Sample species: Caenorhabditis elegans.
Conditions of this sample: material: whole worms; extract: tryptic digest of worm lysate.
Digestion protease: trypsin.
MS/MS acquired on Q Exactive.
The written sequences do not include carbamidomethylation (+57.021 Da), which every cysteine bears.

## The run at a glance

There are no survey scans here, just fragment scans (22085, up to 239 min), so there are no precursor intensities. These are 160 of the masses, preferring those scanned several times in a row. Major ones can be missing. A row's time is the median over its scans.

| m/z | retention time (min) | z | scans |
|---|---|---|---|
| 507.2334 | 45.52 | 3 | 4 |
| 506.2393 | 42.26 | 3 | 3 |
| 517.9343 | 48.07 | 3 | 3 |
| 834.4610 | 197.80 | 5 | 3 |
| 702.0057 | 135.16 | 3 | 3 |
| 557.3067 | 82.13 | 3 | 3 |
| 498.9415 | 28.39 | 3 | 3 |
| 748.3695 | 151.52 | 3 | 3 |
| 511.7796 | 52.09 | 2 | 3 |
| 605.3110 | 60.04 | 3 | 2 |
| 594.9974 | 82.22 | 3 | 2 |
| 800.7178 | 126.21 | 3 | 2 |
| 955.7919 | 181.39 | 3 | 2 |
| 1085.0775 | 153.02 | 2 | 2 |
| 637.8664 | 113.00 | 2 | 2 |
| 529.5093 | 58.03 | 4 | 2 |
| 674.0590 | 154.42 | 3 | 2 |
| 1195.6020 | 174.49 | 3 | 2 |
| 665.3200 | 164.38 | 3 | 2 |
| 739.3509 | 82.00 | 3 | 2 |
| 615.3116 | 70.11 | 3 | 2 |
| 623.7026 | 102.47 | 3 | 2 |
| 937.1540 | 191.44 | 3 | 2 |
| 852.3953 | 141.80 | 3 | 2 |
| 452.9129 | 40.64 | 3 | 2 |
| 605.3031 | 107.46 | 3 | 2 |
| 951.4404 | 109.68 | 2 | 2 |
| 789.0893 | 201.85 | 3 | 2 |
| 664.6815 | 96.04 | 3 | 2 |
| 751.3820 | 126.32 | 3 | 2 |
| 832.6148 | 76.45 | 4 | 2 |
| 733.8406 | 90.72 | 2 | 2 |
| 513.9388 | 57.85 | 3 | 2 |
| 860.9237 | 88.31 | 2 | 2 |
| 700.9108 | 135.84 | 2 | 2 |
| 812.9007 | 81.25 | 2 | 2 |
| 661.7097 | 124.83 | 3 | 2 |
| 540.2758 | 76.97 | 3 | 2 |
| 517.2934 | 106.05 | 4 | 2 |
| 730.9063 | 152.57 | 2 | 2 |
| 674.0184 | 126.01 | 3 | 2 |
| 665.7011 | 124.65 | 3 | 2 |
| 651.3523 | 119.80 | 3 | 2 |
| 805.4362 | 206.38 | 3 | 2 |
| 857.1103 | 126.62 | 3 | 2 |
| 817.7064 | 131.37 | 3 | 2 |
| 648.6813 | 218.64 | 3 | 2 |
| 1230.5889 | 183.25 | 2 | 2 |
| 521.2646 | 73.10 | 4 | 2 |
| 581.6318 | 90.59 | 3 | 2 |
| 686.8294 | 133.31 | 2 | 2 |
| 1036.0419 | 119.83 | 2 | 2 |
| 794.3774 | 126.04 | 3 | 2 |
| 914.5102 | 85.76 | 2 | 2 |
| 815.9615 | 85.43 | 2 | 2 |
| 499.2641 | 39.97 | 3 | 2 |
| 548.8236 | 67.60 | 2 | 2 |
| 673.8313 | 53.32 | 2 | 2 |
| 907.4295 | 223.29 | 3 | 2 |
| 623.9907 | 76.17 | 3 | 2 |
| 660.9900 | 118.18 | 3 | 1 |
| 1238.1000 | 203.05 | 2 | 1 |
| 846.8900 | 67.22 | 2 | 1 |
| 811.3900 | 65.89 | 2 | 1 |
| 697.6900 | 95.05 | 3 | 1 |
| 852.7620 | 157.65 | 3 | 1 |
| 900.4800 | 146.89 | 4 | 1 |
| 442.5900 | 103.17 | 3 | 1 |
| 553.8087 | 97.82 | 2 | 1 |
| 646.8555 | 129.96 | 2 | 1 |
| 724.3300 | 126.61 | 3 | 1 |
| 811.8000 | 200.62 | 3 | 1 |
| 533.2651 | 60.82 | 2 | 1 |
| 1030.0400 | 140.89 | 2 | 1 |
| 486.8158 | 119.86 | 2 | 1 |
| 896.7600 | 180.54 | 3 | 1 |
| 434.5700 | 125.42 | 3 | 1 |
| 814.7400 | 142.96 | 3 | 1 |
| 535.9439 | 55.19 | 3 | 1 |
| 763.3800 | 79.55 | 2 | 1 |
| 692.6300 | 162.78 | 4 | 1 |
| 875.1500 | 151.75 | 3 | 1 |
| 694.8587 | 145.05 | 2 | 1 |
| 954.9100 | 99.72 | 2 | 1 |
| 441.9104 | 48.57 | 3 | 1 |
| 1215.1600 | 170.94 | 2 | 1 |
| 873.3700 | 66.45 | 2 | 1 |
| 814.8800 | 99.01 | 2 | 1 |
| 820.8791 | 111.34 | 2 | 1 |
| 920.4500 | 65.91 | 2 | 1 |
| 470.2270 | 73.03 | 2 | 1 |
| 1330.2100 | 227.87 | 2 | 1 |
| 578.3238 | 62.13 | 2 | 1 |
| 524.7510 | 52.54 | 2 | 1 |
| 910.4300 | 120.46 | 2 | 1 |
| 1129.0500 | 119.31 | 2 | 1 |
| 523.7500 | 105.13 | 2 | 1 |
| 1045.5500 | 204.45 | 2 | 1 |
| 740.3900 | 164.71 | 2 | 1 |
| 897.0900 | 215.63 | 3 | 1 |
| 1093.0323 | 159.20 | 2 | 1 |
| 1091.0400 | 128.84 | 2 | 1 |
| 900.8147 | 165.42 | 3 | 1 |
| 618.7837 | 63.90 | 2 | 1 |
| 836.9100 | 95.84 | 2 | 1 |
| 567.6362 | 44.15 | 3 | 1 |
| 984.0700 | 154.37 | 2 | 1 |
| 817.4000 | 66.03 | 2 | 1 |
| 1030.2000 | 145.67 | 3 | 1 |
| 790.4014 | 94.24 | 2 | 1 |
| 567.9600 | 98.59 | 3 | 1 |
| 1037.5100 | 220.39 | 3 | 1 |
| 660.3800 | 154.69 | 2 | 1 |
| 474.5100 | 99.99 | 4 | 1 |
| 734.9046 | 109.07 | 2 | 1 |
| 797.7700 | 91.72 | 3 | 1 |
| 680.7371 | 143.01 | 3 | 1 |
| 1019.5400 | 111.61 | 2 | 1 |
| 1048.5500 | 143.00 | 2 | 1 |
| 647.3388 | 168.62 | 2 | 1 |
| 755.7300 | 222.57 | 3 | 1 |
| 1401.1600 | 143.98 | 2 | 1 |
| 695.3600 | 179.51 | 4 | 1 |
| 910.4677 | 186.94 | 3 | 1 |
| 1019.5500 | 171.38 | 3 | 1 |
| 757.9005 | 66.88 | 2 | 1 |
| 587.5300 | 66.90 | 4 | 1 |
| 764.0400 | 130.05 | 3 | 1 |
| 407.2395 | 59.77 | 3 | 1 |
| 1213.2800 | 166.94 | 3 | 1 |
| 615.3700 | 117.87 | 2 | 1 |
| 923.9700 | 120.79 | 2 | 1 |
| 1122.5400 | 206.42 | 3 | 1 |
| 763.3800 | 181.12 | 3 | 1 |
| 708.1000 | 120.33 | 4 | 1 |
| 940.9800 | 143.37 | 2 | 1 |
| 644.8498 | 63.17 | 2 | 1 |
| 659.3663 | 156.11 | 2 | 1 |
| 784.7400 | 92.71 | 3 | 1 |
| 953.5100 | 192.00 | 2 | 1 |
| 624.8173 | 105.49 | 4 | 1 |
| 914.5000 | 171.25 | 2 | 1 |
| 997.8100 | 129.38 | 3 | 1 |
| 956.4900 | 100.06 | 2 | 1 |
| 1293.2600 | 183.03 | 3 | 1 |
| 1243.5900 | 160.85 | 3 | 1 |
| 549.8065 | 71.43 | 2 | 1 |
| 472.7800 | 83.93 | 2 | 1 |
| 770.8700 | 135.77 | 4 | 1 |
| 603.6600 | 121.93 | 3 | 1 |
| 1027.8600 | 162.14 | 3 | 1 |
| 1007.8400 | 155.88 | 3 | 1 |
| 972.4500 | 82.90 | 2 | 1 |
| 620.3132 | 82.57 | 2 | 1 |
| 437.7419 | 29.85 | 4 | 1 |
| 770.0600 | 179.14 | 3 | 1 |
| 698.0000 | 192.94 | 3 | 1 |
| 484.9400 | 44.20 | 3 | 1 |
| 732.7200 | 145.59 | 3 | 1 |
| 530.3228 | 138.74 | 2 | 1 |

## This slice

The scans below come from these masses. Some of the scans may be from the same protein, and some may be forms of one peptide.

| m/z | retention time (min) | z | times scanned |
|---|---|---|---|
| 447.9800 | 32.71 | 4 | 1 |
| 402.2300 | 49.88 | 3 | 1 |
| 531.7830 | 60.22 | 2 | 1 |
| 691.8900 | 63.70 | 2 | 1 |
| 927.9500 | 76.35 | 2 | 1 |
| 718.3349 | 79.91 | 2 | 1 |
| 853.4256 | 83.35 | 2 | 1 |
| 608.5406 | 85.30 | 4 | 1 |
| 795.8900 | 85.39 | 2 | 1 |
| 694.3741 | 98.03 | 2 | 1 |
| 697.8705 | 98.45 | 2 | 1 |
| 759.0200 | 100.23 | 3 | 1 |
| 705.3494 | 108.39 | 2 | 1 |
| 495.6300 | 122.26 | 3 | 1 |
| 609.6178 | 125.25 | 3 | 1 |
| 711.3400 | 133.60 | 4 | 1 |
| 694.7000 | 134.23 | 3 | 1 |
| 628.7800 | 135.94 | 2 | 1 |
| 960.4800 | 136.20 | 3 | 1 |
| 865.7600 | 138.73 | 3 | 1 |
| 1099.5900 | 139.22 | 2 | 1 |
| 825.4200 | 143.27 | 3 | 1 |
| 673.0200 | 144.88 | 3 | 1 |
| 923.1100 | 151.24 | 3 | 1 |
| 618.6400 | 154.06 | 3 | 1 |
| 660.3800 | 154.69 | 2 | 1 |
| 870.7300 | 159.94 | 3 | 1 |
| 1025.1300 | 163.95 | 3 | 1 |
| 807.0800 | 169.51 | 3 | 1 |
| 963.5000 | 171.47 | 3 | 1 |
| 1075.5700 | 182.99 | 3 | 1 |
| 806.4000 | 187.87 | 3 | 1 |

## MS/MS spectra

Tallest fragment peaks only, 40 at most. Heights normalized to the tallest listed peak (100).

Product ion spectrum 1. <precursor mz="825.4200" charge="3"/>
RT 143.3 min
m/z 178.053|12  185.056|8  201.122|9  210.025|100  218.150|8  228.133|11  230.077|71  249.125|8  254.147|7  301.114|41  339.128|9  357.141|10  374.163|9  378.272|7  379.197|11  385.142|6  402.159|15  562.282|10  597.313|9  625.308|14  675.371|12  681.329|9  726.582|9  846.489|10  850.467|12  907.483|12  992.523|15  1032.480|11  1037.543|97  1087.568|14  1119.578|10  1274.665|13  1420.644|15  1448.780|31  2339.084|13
Proposed peptide: DNATPYINHPIGVMYILTNEAK (good, 90%)
Peak annotations: y2-NH3 at 201.12, y2 at 218.15, b2 at 230.08, b3 at 301.11, b4 at 402.16, y5 at 562.28, internal PYINH at 625.31, y6 at 675.37, y19++ at 1087.57, y13 at 1448.78

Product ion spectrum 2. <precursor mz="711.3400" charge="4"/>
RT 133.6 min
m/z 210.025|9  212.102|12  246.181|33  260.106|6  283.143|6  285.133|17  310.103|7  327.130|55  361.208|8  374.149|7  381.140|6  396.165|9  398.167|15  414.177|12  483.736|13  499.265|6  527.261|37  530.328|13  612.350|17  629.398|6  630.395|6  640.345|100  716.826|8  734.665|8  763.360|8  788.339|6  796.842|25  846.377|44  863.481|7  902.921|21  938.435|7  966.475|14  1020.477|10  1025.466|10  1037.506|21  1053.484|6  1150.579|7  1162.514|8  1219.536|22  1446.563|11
Proposed peptide: no peptide assigned

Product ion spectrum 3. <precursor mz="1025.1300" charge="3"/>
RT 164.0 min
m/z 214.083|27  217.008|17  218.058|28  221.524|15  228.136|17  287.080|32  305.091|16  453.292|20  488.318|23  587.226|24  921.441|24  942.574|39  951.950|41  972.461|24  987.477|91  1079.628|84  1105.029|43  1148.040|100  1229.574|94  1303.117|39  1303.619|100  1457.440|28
Proposed peptide: GCSYFYSYAACCDFLQHNNLLSIIR via the M+1 peak (good, 90%)
Peak annotations: b2 at 218.06, internal NL at 228.14, b3-H2O at 287.08, b3 at 305.09, y4 at 488.32, y8 at 942.57, y16++ at 987.48, y9 at 1079.63, y19++ at 1148.04, y20++ at 1229.57, y21++ at 1303.12, y21++ M+1 at 1303.62

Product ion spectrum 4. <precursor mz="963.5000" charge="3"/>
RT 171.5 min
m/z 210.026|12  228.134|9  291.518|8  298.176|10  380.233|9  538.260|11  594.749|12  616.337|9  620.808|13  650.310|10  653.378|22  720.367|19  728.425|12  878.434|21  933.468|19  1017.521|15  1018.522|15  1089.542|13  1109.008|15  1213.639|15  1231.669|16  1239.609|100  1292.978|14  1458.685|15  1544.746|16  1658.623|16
Proposed peptide: KSQATGFPSLITIFSAPNYLDVYNNK (tentative, 60%) / none of these (tentative, 40%)
Peak annotations: internal PSL at 298.18, y4 at 538.26, b12++ at 616.34, b7 at 720.37, b10 at 1017.52, b10 M+1 at 1018.52, b12-H2O at 1213.64, b12 at 1231.67, y10 at 1239.61, y13 at 1544.75

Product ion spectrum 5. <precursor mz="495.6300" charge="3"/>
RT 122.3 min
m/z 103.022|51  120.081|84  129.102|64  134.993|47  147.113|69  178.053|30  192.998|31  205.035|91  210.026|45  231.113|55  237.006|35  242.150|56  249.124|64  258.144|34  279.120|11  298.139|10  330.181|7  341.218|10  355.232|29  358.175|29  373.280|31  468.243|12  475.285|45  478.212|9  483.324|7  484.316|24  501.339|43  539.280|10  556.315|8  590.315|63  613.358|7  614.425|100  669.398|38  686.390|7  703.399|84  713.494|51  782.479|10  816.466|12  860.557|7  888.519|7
Proposed peptide: IKDLQALLDSIQK (firm, 99%)
Peak annotations: y1-H2O at 129.10, y1 at 147.11, y2-NH3 at 258.14, y4 at 475.29, y10-NH3++ at 556.32, y5 at 590.32, b6 at 669.40, y12++ at 686.39, y6 at 703.40, b7 at 782.48
Another precursor seems to contribute: EFVLQLIK (2+), giving y3 at 373.28, y4 at 501.34, y5 at 614.43, y6 at 713.49, y7 at 860.56

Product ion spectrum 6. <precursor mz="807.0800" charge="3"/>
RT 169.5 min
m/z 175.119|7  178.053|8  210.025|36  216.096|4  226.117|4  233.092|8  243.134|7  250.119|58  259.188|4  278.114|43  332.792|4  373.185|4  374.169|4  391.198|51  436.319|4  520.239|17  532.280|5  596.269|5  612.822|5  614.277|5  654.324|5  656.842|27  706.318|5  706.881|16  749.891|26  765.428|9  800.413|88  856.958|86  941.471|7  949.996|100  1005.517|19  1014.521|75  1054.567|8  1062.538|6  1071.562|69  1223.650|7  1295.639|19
Proposed peptide: NYLEWLTSVPWGLTSPENRR via the M+1 peak (good, 90%)
Peak annotations: y1 at 175.12, internal LE at 243.13, a2 at 250.12, b2 at 278.11, b3-H2O at 373.19, b3-NH3 at 374.17, b3 at 391.20, b4 at 520.24, y11++ at 656.84, b5 at 706.32, y13++ at 749.89, y14++ at 800.41, y15++ at 856.96, y16++ at 950.00, y17-H2O++ at 1005.52, y17++ at 1014.52, y11-NH3 at 1295.64

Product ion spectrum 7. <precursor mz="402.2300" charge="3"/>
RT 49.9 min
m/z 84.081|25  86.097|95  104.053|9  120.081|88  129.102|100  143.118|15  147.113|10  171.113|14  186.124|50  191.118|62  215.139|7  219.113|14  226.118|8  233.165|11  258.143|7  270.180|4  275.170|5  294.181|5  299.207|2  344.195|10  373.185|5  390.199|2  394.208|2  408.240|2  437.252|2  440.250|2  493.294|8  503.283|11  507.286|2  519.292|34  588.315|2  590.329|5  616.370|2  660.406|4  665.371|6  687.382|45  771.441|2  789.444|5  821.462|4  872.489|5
Proposed peptide: no reliable match

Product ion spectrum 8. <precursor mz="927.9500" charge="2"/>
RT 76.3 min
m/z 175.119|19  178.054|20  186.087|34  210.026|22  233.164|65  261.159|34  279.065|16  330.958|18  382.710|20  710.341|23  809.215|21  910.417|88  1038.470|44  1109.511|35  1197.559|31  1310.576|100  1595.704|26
Proposed peptide: FIGQVNSAQGNCLYQR (good, 90%)
Peak annotations: y1 at 175.12, internal GQ at 186.09, a2 at 233.16, b2 at 261.16, y7 at 910.42, y8 at 1038.47, y9 at 1109.51, y11 at 1310.58

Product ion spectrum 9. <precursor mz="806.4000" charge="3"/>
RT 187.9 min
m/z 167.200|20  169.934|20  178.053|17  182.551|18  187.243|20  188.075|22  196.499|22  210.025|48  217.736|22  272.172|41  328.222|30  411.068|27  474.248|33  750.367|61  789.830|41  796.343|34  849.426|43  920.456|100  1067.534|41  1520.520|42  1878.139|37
Proposed peptide: IHDFYQTPSFLFAVFEMAPR via the M+1 peak (good, 85%) / none of these (speculative, 15%)
Peak annotations: y2 at 272.17, y4 at 474.25, y6 at 750.37, y7 at 849.43, y8 at 920.46, y9 at 1067.53

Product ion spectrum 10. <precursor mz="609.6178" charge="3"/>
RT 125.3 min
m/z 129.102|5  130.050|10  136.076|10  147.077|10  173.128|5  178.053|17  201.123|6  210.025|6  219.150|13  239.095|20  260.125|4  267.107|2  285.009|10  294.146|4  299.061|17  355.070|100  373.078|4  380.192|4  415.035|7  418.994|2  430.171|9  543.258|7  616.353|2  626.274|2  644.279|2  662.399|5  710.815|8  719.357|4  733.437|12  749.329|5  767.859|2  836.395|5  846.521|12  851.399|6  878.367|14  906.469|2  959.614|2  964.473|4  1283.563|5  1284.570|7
Proposed peptide: FVSHYDELYEHLFQ (firm, 99%)
Peak annotations: y1-NH3 at 130.05, Y immonium at 136.08, y1 at 147.08, a2 at 219.15, y2 at 294.15, internal EHL at 380.19, internal YEH at 430.17, internal LYEH at 543.26, b11++ at 710.82, b6 at 749.33, y6 at 836.40, b7 at 878.37, b10 at 1283.56, b10 M+1 at 1284.57
Another precursor seems to contribute: TGTIIAINFIR (2+), giving b3 at 260.13, y5 at 662.40, y6 at 733.44, y7 at 846.52

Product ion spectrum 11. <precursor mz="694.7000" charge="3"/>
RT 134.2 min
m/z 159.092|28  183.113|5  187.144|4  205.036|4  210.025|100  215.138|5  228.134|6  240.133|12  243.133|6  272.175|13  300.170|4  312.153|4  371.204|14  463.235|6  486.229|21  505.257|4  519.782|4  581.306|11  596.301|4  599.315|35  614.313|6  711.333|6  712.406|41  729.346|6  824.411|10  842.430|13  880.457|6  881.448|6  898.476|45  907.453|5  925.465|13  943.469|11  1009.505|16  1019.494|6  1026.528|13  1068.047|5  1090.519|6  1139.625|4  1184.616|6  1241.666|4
Proposed peptide: EKENIDITLQWLIDHSK (firm, 99%)
Peak annotations: W immonium at 159.09, internal IT-CO at 187.14, internal IT at 215.14, internal NI at 228.13, b2-H2O at 240.13, internal WL-CO at 272.18, internal WL at 300.17, y3 at 371.20, b8-H2O++ at 463.24, y4 at 486.23, y8-NH3++ at 505.26, b9-H2O++ at 519.78, y5-H2O at 581.31, b5-H2O at 596.30, y5 at 599.32, b5 at 614.31, b6-H2O at 711.33, y6 at 712.41, b6 at 729.35, b7-H2O at 824.41, b7 at 842.43, y7-H2O at 880.46, y7-NH3 at 881.45, y7 at 898.48, b8-H2O at 925.47, b8 at 943.47, y8-NH3 at 1009.51, y8 at 1026.53, y9 at 1139.63, b10 at 1184.62

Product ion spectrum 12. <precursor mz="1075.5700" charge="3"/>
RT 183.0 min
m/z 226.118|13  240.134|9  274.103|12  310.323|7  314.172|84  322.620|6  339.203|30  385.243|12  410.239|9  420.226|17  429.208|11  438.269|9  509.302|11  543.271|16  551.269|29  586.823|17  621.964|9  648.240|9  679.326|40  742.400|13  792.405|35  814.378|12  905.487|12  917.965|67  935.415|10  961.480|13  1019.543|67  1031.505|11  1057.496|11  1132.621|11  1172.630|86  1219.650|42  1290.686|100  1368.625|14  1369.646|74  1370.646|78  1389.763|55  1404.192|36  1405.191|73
Proposed peptide: none found

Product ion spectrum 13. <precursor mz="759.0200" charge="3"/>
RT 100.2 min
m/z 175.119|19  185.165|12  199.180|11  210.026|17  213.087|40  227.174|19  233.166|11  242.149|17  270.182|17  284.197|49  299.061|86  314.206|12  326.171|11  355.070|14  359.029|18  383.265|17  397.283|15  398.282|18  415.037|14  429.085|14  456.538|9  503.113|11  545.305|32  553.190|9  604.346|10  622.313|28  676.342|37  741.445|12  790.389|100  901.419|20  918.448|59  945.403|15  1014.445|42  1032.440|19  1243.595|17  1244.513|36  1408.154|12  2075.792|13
Proposed peptide: IFCCHGGLSPDLQNMEQIR (good, 90%)
Peak annotations: y1 at 175.12, internal PD at 213.09, a2 at 233.17, internal LQ at 242.15, internal PDL at 326.17, y4 at 545.31, y10++ at 622.31, y5 at 676.34, y6 at 790.39, y7-NH3 at 901.42, y7 at 918.45, b8 at 945.40, b9-H2O at 1014.45, b9 at 1032.44, y10 at 1243.60, b11 at 1244.51

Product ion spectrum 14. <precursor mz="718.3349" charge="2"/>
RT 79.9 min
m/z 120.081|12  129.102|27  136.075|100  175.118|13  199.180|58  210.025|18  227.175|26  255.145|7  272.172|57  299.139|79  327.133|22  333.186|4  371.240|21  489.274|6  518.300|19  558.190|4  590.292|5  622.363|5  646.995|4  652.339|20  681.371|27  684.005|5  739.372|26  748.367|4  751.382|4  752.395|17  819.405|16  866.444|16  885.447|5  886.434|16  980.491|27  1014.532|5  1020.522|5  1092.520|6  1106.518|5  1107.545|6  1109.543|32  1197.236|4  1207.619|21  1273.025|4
Proposed peptide: YYENNAYFVPR (firm, 99%)
Peak annotations: F immonium at 120.08, Y immonium at 136.08, y1 at 175.12, y2-NH3 at 255.15, y2 at 272.17, a2 at 299.14, b2 at 327.13, y3 at 371.24, y4 at 518.30, y5 at 681.37, y6 at 752.40, y7 at 866.44, y8 at 980.49, y9-NH3 at 1092.52, y9 at 1109.54

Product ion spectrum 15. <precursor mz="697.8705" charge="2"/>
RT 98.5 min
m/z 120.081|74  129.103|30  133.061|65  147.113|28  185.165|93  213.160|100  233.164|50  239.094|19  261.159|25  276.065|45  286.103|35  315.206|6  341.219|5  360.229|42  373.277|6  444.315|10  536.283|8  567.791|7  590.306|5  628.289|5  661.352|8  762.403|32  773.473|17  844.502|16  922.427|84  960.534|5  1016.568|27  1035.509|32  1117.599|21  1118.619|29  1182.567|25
Proposed peptide: VLFICTANEISK (firm, 99%)
Peak annotations: F immonium at 120.08, y1-H2O at 129.10, y1 at 147.11, a2 at 185.17, b2 at 213.16, internal LF-CO at 233.16, internal LF at 261.16, b3 at 360.23, y5 at 590.31, y6 at 661.35, y7 at 762.40, y8 at 922.43, y9 at 1035.51, y10 at 1182.57

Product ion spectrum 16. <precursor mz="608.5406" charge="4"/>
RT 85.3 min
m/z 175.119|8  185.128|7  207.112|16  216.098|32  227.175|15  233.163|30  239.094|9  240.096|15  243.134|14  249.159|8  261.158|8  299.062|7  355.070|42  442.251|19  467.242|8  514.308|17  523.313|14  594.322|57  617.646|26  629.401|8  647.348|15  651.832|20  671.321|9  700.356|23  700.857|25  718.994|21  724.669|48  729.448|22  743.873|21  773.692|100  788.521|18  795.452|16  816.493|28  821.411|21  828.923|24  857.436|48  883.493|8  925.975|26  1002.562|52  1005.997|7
Proposed peptide: IFCCHGGLSPDLQNMEQIRR (firm, 99%)
Peak annotations: y1 at 175.12, a2 at 233.16, b2 at 261.16, y11+++ at 467.24, y9++ at 594.32, y16+++ at 617.65, y10++ at 651.83, y11++ at 700.36, y11++ M+1 at 700.86, y12++ at 743.87, y14++ at 828.92, y15++ at 857.44, y16++ at 925.98, y17++ at 1006.00

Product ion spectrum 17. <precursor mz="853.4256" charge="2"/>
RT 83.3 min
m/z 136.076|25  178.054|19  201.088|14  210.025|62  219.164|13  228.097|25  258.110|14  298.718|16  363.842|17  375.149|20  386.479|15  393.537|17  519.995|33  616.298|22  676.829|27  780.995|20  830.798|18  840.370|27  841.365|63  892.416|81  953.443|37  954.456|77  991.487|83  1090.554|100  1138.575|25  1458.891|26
Proposed peptide: SSAEQIVVCTENLQK (good, 90%)
Peak annotations: b3-H2O at 228.10, b4 at 375.15, b6 at 616.30, y7 at 892.42, y8 at 991.49, y9 at 1090.55

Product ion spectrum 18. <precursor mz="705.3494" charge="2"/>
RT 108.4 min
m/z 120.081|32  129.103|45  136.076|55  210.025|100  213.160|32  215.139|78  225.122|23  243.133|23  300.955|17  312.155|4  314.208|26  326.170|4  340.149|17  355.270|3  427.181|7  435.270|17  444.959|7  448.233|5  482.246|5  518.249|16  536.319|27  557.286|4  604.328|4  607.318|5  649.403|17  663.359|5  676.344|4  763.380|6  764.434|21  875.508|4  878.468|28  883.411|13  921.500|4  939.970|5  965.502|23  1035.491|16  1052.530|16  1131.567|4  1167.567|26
Proposed peptide: ELDSSNDLTFLR (firm, 99%)
Peak annotations: F immonium at 120.08, a2 at 215.14, b2-H2O at 225.12, b2 at 243.13, b3-H2O at 340.15, b4-H2O at 427.18, y3 at 435.27, y9-NH3++ at 518.25, y4 at 536.32, y5 at 649.40, y6 at 764.43, y7 at 878.47, y8 at 965.50, y9 at 1052.53, y10 at 1167.57

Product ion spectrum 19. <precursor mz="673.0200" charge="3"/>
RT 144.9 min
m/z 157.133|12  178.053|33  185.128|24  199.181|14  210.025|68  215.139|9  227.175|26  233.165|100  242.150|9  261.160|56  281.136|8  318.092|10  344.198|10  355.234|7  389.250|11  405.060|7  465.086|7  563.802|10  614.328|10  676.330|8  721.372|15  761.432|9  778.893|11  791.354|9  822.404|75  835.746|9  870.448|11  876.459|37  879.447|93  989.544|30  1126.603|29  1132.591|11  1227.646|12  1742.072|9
Proposed peptide: FLISDDVTHIDCLVLTR (firm, 99%)
Peak annotations: internal LI-CO at 199.18, internal LT at 215.14, internal LI at 227.18, a2 at 233.17, b2 at 261.16, internal SDD at 318.09, y3 at 389.25, y9++ at 563.80, y10++ at 614.33, y12++ at 721.37, y6 at 761.43, y13++ at 778.89, y14++ at 822.40, y7 at 876.46, y8 at 989.54, y9 at 1126.60, y10 at 1227.65

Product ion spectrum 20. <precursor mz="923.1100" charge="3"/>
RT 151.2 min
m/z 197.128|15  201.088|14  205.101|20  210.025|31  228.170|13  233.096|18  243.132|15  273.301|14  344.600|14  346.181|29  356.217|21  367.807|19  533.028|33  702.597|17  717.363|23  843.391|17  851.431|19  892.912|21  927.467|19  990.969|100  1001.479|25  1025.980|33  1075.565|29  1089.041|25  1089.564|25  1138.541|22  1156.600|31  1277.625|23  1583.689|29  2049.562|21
Proposed peptide: TMLEIEAPVTVCGDIHGQFYDLMK (good, 90%)
Peak annotations: a2 at 205.10, b2 at 233.10, b3 at 346.18, internal LEI at 356.22, b6 at 717.36, y8 at 1001.48, y18++ at 1025.98, y9 at 1138.54, y13 at 1583.69

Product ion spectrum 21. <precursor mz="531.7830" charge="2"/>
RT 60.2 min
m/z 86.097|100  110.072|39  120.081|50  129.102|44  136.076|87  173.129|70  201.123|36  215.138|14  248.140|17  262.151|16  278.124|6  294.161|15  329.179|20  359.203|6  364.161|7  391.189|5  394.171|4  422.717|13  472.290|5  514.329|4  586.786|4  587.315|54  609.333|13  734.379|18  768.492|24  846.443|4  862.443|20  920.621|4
Proposed peptide: TVQFPVSER (firm, 98%)
Peak annotations: F immonium at 120.08, a2 at 173.13, b2 at 201.12, y5++ at 294.16, b3 at 329.18, y3 at 391.19, y7-H2O++ at 422.72, y5 at 587.32, y6 at 734.38, y7 at 862.44

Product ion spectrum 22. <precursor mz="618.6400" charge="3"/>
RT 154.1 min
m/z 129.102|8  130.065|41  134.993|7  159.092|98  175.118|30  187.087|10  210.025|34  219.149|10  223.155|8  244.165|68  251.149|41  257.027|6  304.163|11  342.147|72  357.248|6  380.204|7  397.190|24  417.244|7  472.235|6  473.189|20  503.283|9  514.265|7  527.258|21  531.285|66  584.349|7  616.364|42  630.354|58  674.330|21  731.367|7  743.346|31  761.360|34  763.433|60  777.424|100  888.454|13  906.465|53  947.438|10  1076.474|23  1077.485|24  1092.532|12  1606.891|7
Proposed peptide: HLFEFSWEFVNLER via the M+1 peak (good, 90%)
Peak annotations: W immonium at 159.09, y1 at 175.12, a2 at 223.16, b2 at 251.15, y2 at 304.16, b3-H2O at 380.20, y3 at 417.24, y4-NH3 at 514.27, b4 at 527.26, y4 at 531.29, y5 at 630.35, b5 at 674.33, b6-H2O at 743.35, b6 at 761.36, y6 at 777.42, y7-H2O at 888.45, y7 at 906.47, b7 at 947.44, b8 at 1076.47, b8 M+1 at 1077.49, y8 at 1092.53

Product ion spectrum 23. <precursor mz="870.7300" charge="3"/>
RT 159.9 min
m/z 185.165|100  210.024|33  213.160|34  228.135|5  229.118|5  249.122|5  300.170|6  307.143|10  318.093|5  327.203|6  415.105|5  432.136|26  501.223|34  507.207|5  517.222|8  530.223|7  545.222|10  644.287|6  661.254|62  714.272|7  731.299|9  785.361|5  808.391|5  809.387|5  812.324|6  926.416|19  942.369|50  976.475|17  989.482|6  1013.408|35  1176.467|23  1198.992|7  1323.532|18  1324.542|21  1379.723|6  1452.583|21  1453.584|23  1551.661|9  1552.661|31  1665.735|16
Proposed peptide: VINSDDIWIVEFYAPWCGHCK via the M+1 peak (good, 85%) / none of these (speculative, 15%)
Peak annotations: a2 at 185.17, b2 at 213.16, y2 at 307.14, internal SDD at 318.09, b3 at 327.20, internal NSDD at 432.14, y4 at 501.22, internal DDIW at 530.22, b6 at 644.29, y5 at 661.25, b8-NH3 at 926.42

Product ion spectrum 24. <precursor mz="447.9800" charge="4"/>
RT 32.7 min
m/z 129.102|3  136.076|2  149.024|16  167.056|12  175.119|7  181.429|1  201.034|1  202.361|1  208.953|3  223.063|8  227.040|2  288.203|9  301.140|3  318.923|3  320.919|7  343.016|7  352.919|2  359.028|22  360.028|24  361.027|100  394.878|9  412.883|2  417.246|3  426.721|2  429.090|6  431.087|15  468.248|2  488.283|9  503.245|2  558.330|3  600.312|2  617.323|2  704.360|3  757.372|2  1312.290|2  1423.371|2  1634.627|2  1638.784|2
Proposed peptide: GCRPGKPVTMSEAEIR via the M+1 peak (good, 90%)
Peak annotations: y1 at 175.12, y2 at 288.20, y3 at 417.25, b9-H2O++ at 468.25, y4 at 488.28, y5 at 617.32, y6 at 704.36

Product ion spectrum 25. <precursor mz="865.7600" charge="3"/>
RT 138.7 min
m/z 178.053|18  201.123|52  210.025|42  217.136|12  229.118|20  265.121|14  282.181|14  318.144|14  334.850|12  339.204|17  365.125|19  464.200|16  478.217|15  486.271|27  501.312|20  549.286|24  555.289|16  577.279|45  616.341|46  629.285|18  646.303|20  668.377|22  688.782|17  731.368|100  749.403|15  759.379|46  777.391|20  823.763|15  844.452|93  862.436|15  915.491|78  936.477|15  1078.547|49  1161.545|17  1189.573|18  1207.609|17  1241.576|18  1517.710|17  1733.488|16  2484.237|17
Proposed peptide: EVIGEMKGTNESLEYALDDVINR (good, 90%)
Peak annotations: a2 at 201.12, b2 at 229.12, y4 at 501.31, y5 at 616.34, b12-H2O++ at 629.29, y6 at 731.37, y7 at 844.45, y8 at 915.49, y9 at 1078.55, y10-H2O at 1189.57, y10 at 1207.61, b14 at 1517.71

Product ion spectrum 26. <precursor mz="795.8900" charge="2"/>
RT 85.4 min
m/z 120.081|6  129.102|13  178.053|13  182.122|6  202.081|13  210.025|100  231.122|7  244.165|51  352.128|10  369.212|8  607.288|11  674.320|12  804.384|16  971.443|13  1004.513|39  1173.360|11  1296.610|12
Proposed peptide: SGGASNLSIAMSGVDPK (good, 90%)
Peak annotations: y1-H2O at 129.10, b3 at 202.08, y2 at 244.17, b8 at 674.32, y8 at 804.38, b11-H2O at 971.44, y10 at 1004.51

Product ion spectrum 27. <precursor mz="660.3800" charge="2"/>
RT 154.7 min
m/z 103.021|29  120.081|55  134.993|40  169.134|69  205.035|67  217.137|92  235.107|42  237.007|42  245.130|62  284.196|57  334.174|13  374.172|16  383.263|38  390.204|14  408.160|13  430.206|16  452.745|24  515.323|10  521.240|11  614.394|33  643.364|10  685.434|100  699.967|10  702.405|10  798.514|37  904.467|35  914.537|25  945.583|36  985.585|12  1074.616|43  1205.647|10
Proposed peptide: IMEFIAVNLLR via the M+1 peak (firm, 99%)
Peak annotations: F immonium at 120.08, a2 at 217.14, b2 at 245.13, internal IAV at 284.20, b3 at 374.17, internal MEF at 408.16, y4 at 515.32, b4 at 521.24, y5 at 614.39, y6 at 685.43, y7 at 798.51, y8 at 945.58, y9 at 1074.62

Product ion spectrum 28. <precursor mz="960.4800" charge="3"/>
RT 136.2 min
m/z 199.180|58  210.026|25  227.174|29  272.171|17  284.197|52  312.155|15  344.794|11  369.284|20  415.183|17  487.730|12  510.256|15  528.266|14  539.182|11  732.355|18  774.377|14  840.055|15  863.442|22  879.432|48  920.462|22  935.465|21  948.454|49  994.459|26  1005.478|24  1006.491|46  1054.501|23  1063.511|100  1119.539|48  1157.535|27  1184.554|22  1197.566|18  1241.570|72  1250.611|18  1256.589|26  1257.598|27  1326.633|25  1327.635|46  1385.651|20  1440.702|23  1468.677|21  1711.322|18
Proposed peptide: no confident match

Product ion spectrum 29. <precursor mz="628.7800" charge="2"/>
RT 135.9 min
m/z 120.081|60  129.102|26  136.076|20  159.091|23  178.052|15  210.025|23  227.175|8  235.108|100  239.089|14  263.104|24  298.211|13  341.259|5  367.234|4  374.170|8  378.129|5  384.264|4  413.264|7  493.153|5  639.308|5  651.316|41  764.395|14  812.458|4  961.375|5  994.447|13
Proposed peptide: DFDDLPEFMK (good, 90%)
Peak annotations: F immonium at 120.08, y1-H2O at 129.10, a2 at 235.11, b2 at 263.10, internal PEF at 374.17, b3 at 378.13, b4 at 493.15, y5 at 651.32, y6 at 764.40, b8-H2O at 961.38, y8 at 994.45

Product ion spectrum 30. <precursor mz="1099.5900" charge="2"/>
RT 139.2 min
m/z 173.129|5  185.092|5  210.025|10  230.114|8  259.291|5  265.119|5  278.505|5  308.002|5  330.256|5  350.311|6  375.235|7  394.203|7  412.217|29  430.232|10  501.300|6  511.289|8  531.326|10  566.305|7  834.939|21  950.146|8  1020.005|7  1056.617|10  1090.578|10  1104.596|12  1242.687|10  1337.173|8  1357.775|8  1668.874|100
Proposed peptide: QTSIVPSQNWGGQGLLGVSIR via the M+1 peak (good, 90%)
Peak annotations: internal PS at 185.09, b2 at 230.11, y3 at 375.24, b4-H2O at 412.22, b4 at 430.23, b5-H2O at 511.29, y5 at 531.33, y16++ at 834.94, y11 at 1056.62, parent-NH3++ at 1090.58, y12 at 1242.69, y16 at 1668.87

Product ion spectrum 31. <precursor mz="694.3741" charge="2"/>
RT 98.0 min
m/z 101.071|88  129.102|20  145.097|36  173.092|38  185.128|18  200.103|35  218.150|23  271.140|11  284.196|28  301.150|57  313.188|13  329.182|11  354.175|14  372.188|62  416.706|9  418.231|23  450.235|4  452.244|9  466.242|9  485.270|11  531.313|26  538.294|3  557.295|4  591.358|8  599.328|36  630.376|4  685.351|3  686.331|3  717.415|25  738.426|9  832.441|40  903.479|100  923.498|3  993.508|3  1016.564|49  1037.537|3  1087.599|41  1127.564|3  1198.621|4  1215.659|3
Proposed peptide: TAQAIADSVLAEAK (firm, 99%)
Peak annotations: Q immonium at 101.07, y1-H2O at 129.10, a2 at 145.10, b2 at 173.09, internal AI at 185.13, internal AQ at 200.10, y2 at 218.15, internal AQA at 271.14, internal VLA at 284.20, b3 at 301.15, internal QAI at 313.19, y3-H2O at 329.18, b4-H2O at 354.18, b4 at 372.19, y4 at 418.23, y9++ at 452.24, b5 at 485.27, y5 at 531.31, b6-H2O at 538.29, y12-H2O++ at 599.33, y6 at 630.38, y7 at 717.42, y8 at 832.44, y9 at 903.48, y10 at 1016.56, y11 at 1087.60, y12-NH3 at 1198.62, y12 at 1215.66

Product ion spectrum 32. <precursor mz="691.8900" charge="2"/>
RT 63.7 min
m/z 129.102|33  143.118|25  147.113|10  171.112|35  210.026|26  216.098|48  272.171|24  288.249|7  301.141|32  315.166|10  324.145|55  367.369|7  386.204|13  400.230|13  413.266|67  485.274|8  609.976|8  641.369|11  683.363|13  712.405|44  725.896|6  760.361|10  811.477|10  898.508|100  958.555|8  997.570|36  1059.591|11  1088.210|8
Proposed peptide: AVSQVSVAQIQPR (firm, 99%)
Peak annotations: a2 at 143.12, b2 at 171.11, internal SQ at 216.10, y2 at 272.17, internal VSQ at 315.17, b4 at 386.20, y3 at 400.23, b5 at 485.27, y5 at 641.37, y6 at 712.41, y7 at 811.48, y8 at 898.51, y9 at 997.57

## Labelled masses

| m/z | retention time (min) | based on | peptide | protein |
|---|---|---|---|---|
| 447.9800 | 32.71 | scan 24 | GCRPGKPVTMSEAEIR via the M+1 peak | gsp-1 |
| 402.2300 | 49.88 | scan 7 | unknown | - |
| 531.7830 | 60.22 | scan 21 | TVQFPVSER | tax-6 |
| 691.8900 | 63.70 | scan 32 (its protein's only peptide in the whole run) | AVSQVSVAQIQPR | PDZ GRASP-type domain-containing protein (Q9N3Y1) (rests on one peptide) |
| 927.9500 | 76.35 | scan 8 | FIGQVNSAQGNCLYQR | CUB domain-containing protein (O76672) |
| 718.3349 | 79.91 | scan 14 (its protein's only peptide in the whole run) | YYENNAYFVPR | ndua-12 (rests on one peptide) |
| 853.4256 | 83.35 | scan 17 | SSAEQIVVCTENLQK | lonp-1 |
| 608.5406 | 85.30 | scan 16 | IFCCHGGLSPDLQNMEQIRR | gsp-1 |
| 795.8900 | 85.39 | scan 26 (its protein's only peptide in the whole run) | SGGASNLSIAMSGVDPK | mct-4 (rests on one peptide) |
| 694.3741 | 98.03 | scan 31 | TAQAIADSVLAEAK | pdi-6 |
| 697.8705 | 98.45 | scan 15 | VLFICTANEISK | lonp-1 |
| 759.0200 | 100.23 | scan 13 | IFCCHGGLSPDLQNMEQIR | gsp-1 |
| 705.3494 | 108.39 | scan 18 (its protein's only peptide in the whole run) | ELDSSNDLTFLR | dyrb-1 (rests on one peptide) |
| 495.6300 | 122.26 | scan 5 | IKDLQALLDSIQK | CUB domain-containing protein (O76672) |
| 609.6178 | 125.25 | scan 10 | FVSHYDELYEHLFQ | lonp-1 |
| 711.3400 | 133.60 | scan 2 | unknown | - |
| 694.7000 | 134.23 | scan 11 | EKENIDITLQWLIDHSK | arl-8 |
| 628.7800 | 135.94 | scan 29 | DFDDLPEFMK | lonp-1 |
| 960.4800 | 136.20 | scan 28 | unknown | - |
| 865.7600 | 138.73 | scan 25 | EVIGEMKGTNESLEYALDDVINR | Guanosine-3',5'-bis(diphosphate) 3'-pyrophosphohydrolase MESH1 (O18307) |
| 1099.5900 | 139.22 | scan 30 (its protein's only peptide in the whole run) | QTSIVPSQNWGGQGLLGVSIR via the M+1 peak | PDZ GRASP-type domain-containing protein (Q9N3Y1) (rests on one peptide) |
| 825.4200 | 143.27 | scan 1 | DNATPYINHPIGVMYILTNEAK | Guanosine-3',5'-bis(diphosphate) 3'-pyrophosphohydrolase MESH1 (O18307) |
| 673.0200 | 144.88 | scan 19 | FLISDDVTHIDCLVLTR | exl-1 |
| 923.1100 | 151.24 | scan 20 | TMLEIEAPVTVCGDIHGQFYDLMK | tax-6 |
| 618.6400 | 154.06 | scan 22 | HLFEFSWEFVNLER via the M+1 peak | - |
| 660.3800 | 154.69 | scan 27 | IMEFIAVNLLR via the M+1 peak | lonp-1 |
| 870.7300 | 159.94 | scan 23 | VINSDDIWIVEFYAPWCGHCK via the M+1 peak | pdi-6 |
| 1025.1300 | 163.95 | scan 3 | GCSYFYSYAACCDFLQHNNLLSIIR via the M+1 peak | tax-6 |
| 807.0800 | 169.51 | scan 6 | NYLEWLTSVPWGLTSPENRR via the M+1 peak | lonp-1 |
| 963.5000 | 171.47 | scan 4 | KSQATGFPSLITIFSAPNYLDVYNNK (uncertain) | tax-6, if the peptide is right |
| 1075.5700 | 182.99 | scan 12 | unknown | - |
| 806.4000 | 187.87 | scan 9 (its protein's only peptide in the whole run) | IHDFYQTPSFLFAVFEMAPR via the M+1 peak | phosphorylase kinase (Q9N3L4) (rests on one peptide) |

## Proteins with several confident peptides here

- Scans 1 and 25: 2 peptides of Guanosine-3',5'-bis(diphosphate) 3'-pyrophosphohydrolase MESH1 (CELE_ZK909.3, O18307). These scans cover residues 79-100 and 204-226 of its 229 residues.
- Scans 3, 20 and 21: 3 peptides of Serine/threonine-protein phosphatase 2B catalytic subunit (tax-6, Q0G819). These scans cover residues 44-52, 102-125 and 280-304 of its 542 residues. Scan 4 may belong here too.
- Scans 5 and 8: 2 peptides of CUB domain-containing protein (CELE_H34I24.2, O76672). These scans cover residues 188-200 and 229-244 of its 458 residues.
- Scans 6, 10, 15, 17, 27 and 29: 6 peptides of Lon protease homolog, mitochondrial (lonp-1, O44952). These scans cover residues 449-468, 490-500, 623-634, 755-769, 942-951 and 958-971 of its 971 residues.
- Scans 13, 16 and 24: 3 peptides of Serine/threonine-protein phosphatase PP1-alpha (gsp-1, Q27497). These scans cover residues 21-36 and 169-188 of its 329 residues.
- Scans 23 and 31: 2 peptides of Protein disulfide-isomerase A6 homolog (pdi-6, Q11067). These scans cover residues 38-58 and 118-131 of its 440 residues.
- Scans 30 and 32: 2 peptides of PDZ GRASP-type domain-containing protein (CELE_Y42H9AR.1, Q9N3Y1). These scans cover residues 81-101 and 211-223 of its 506 residues.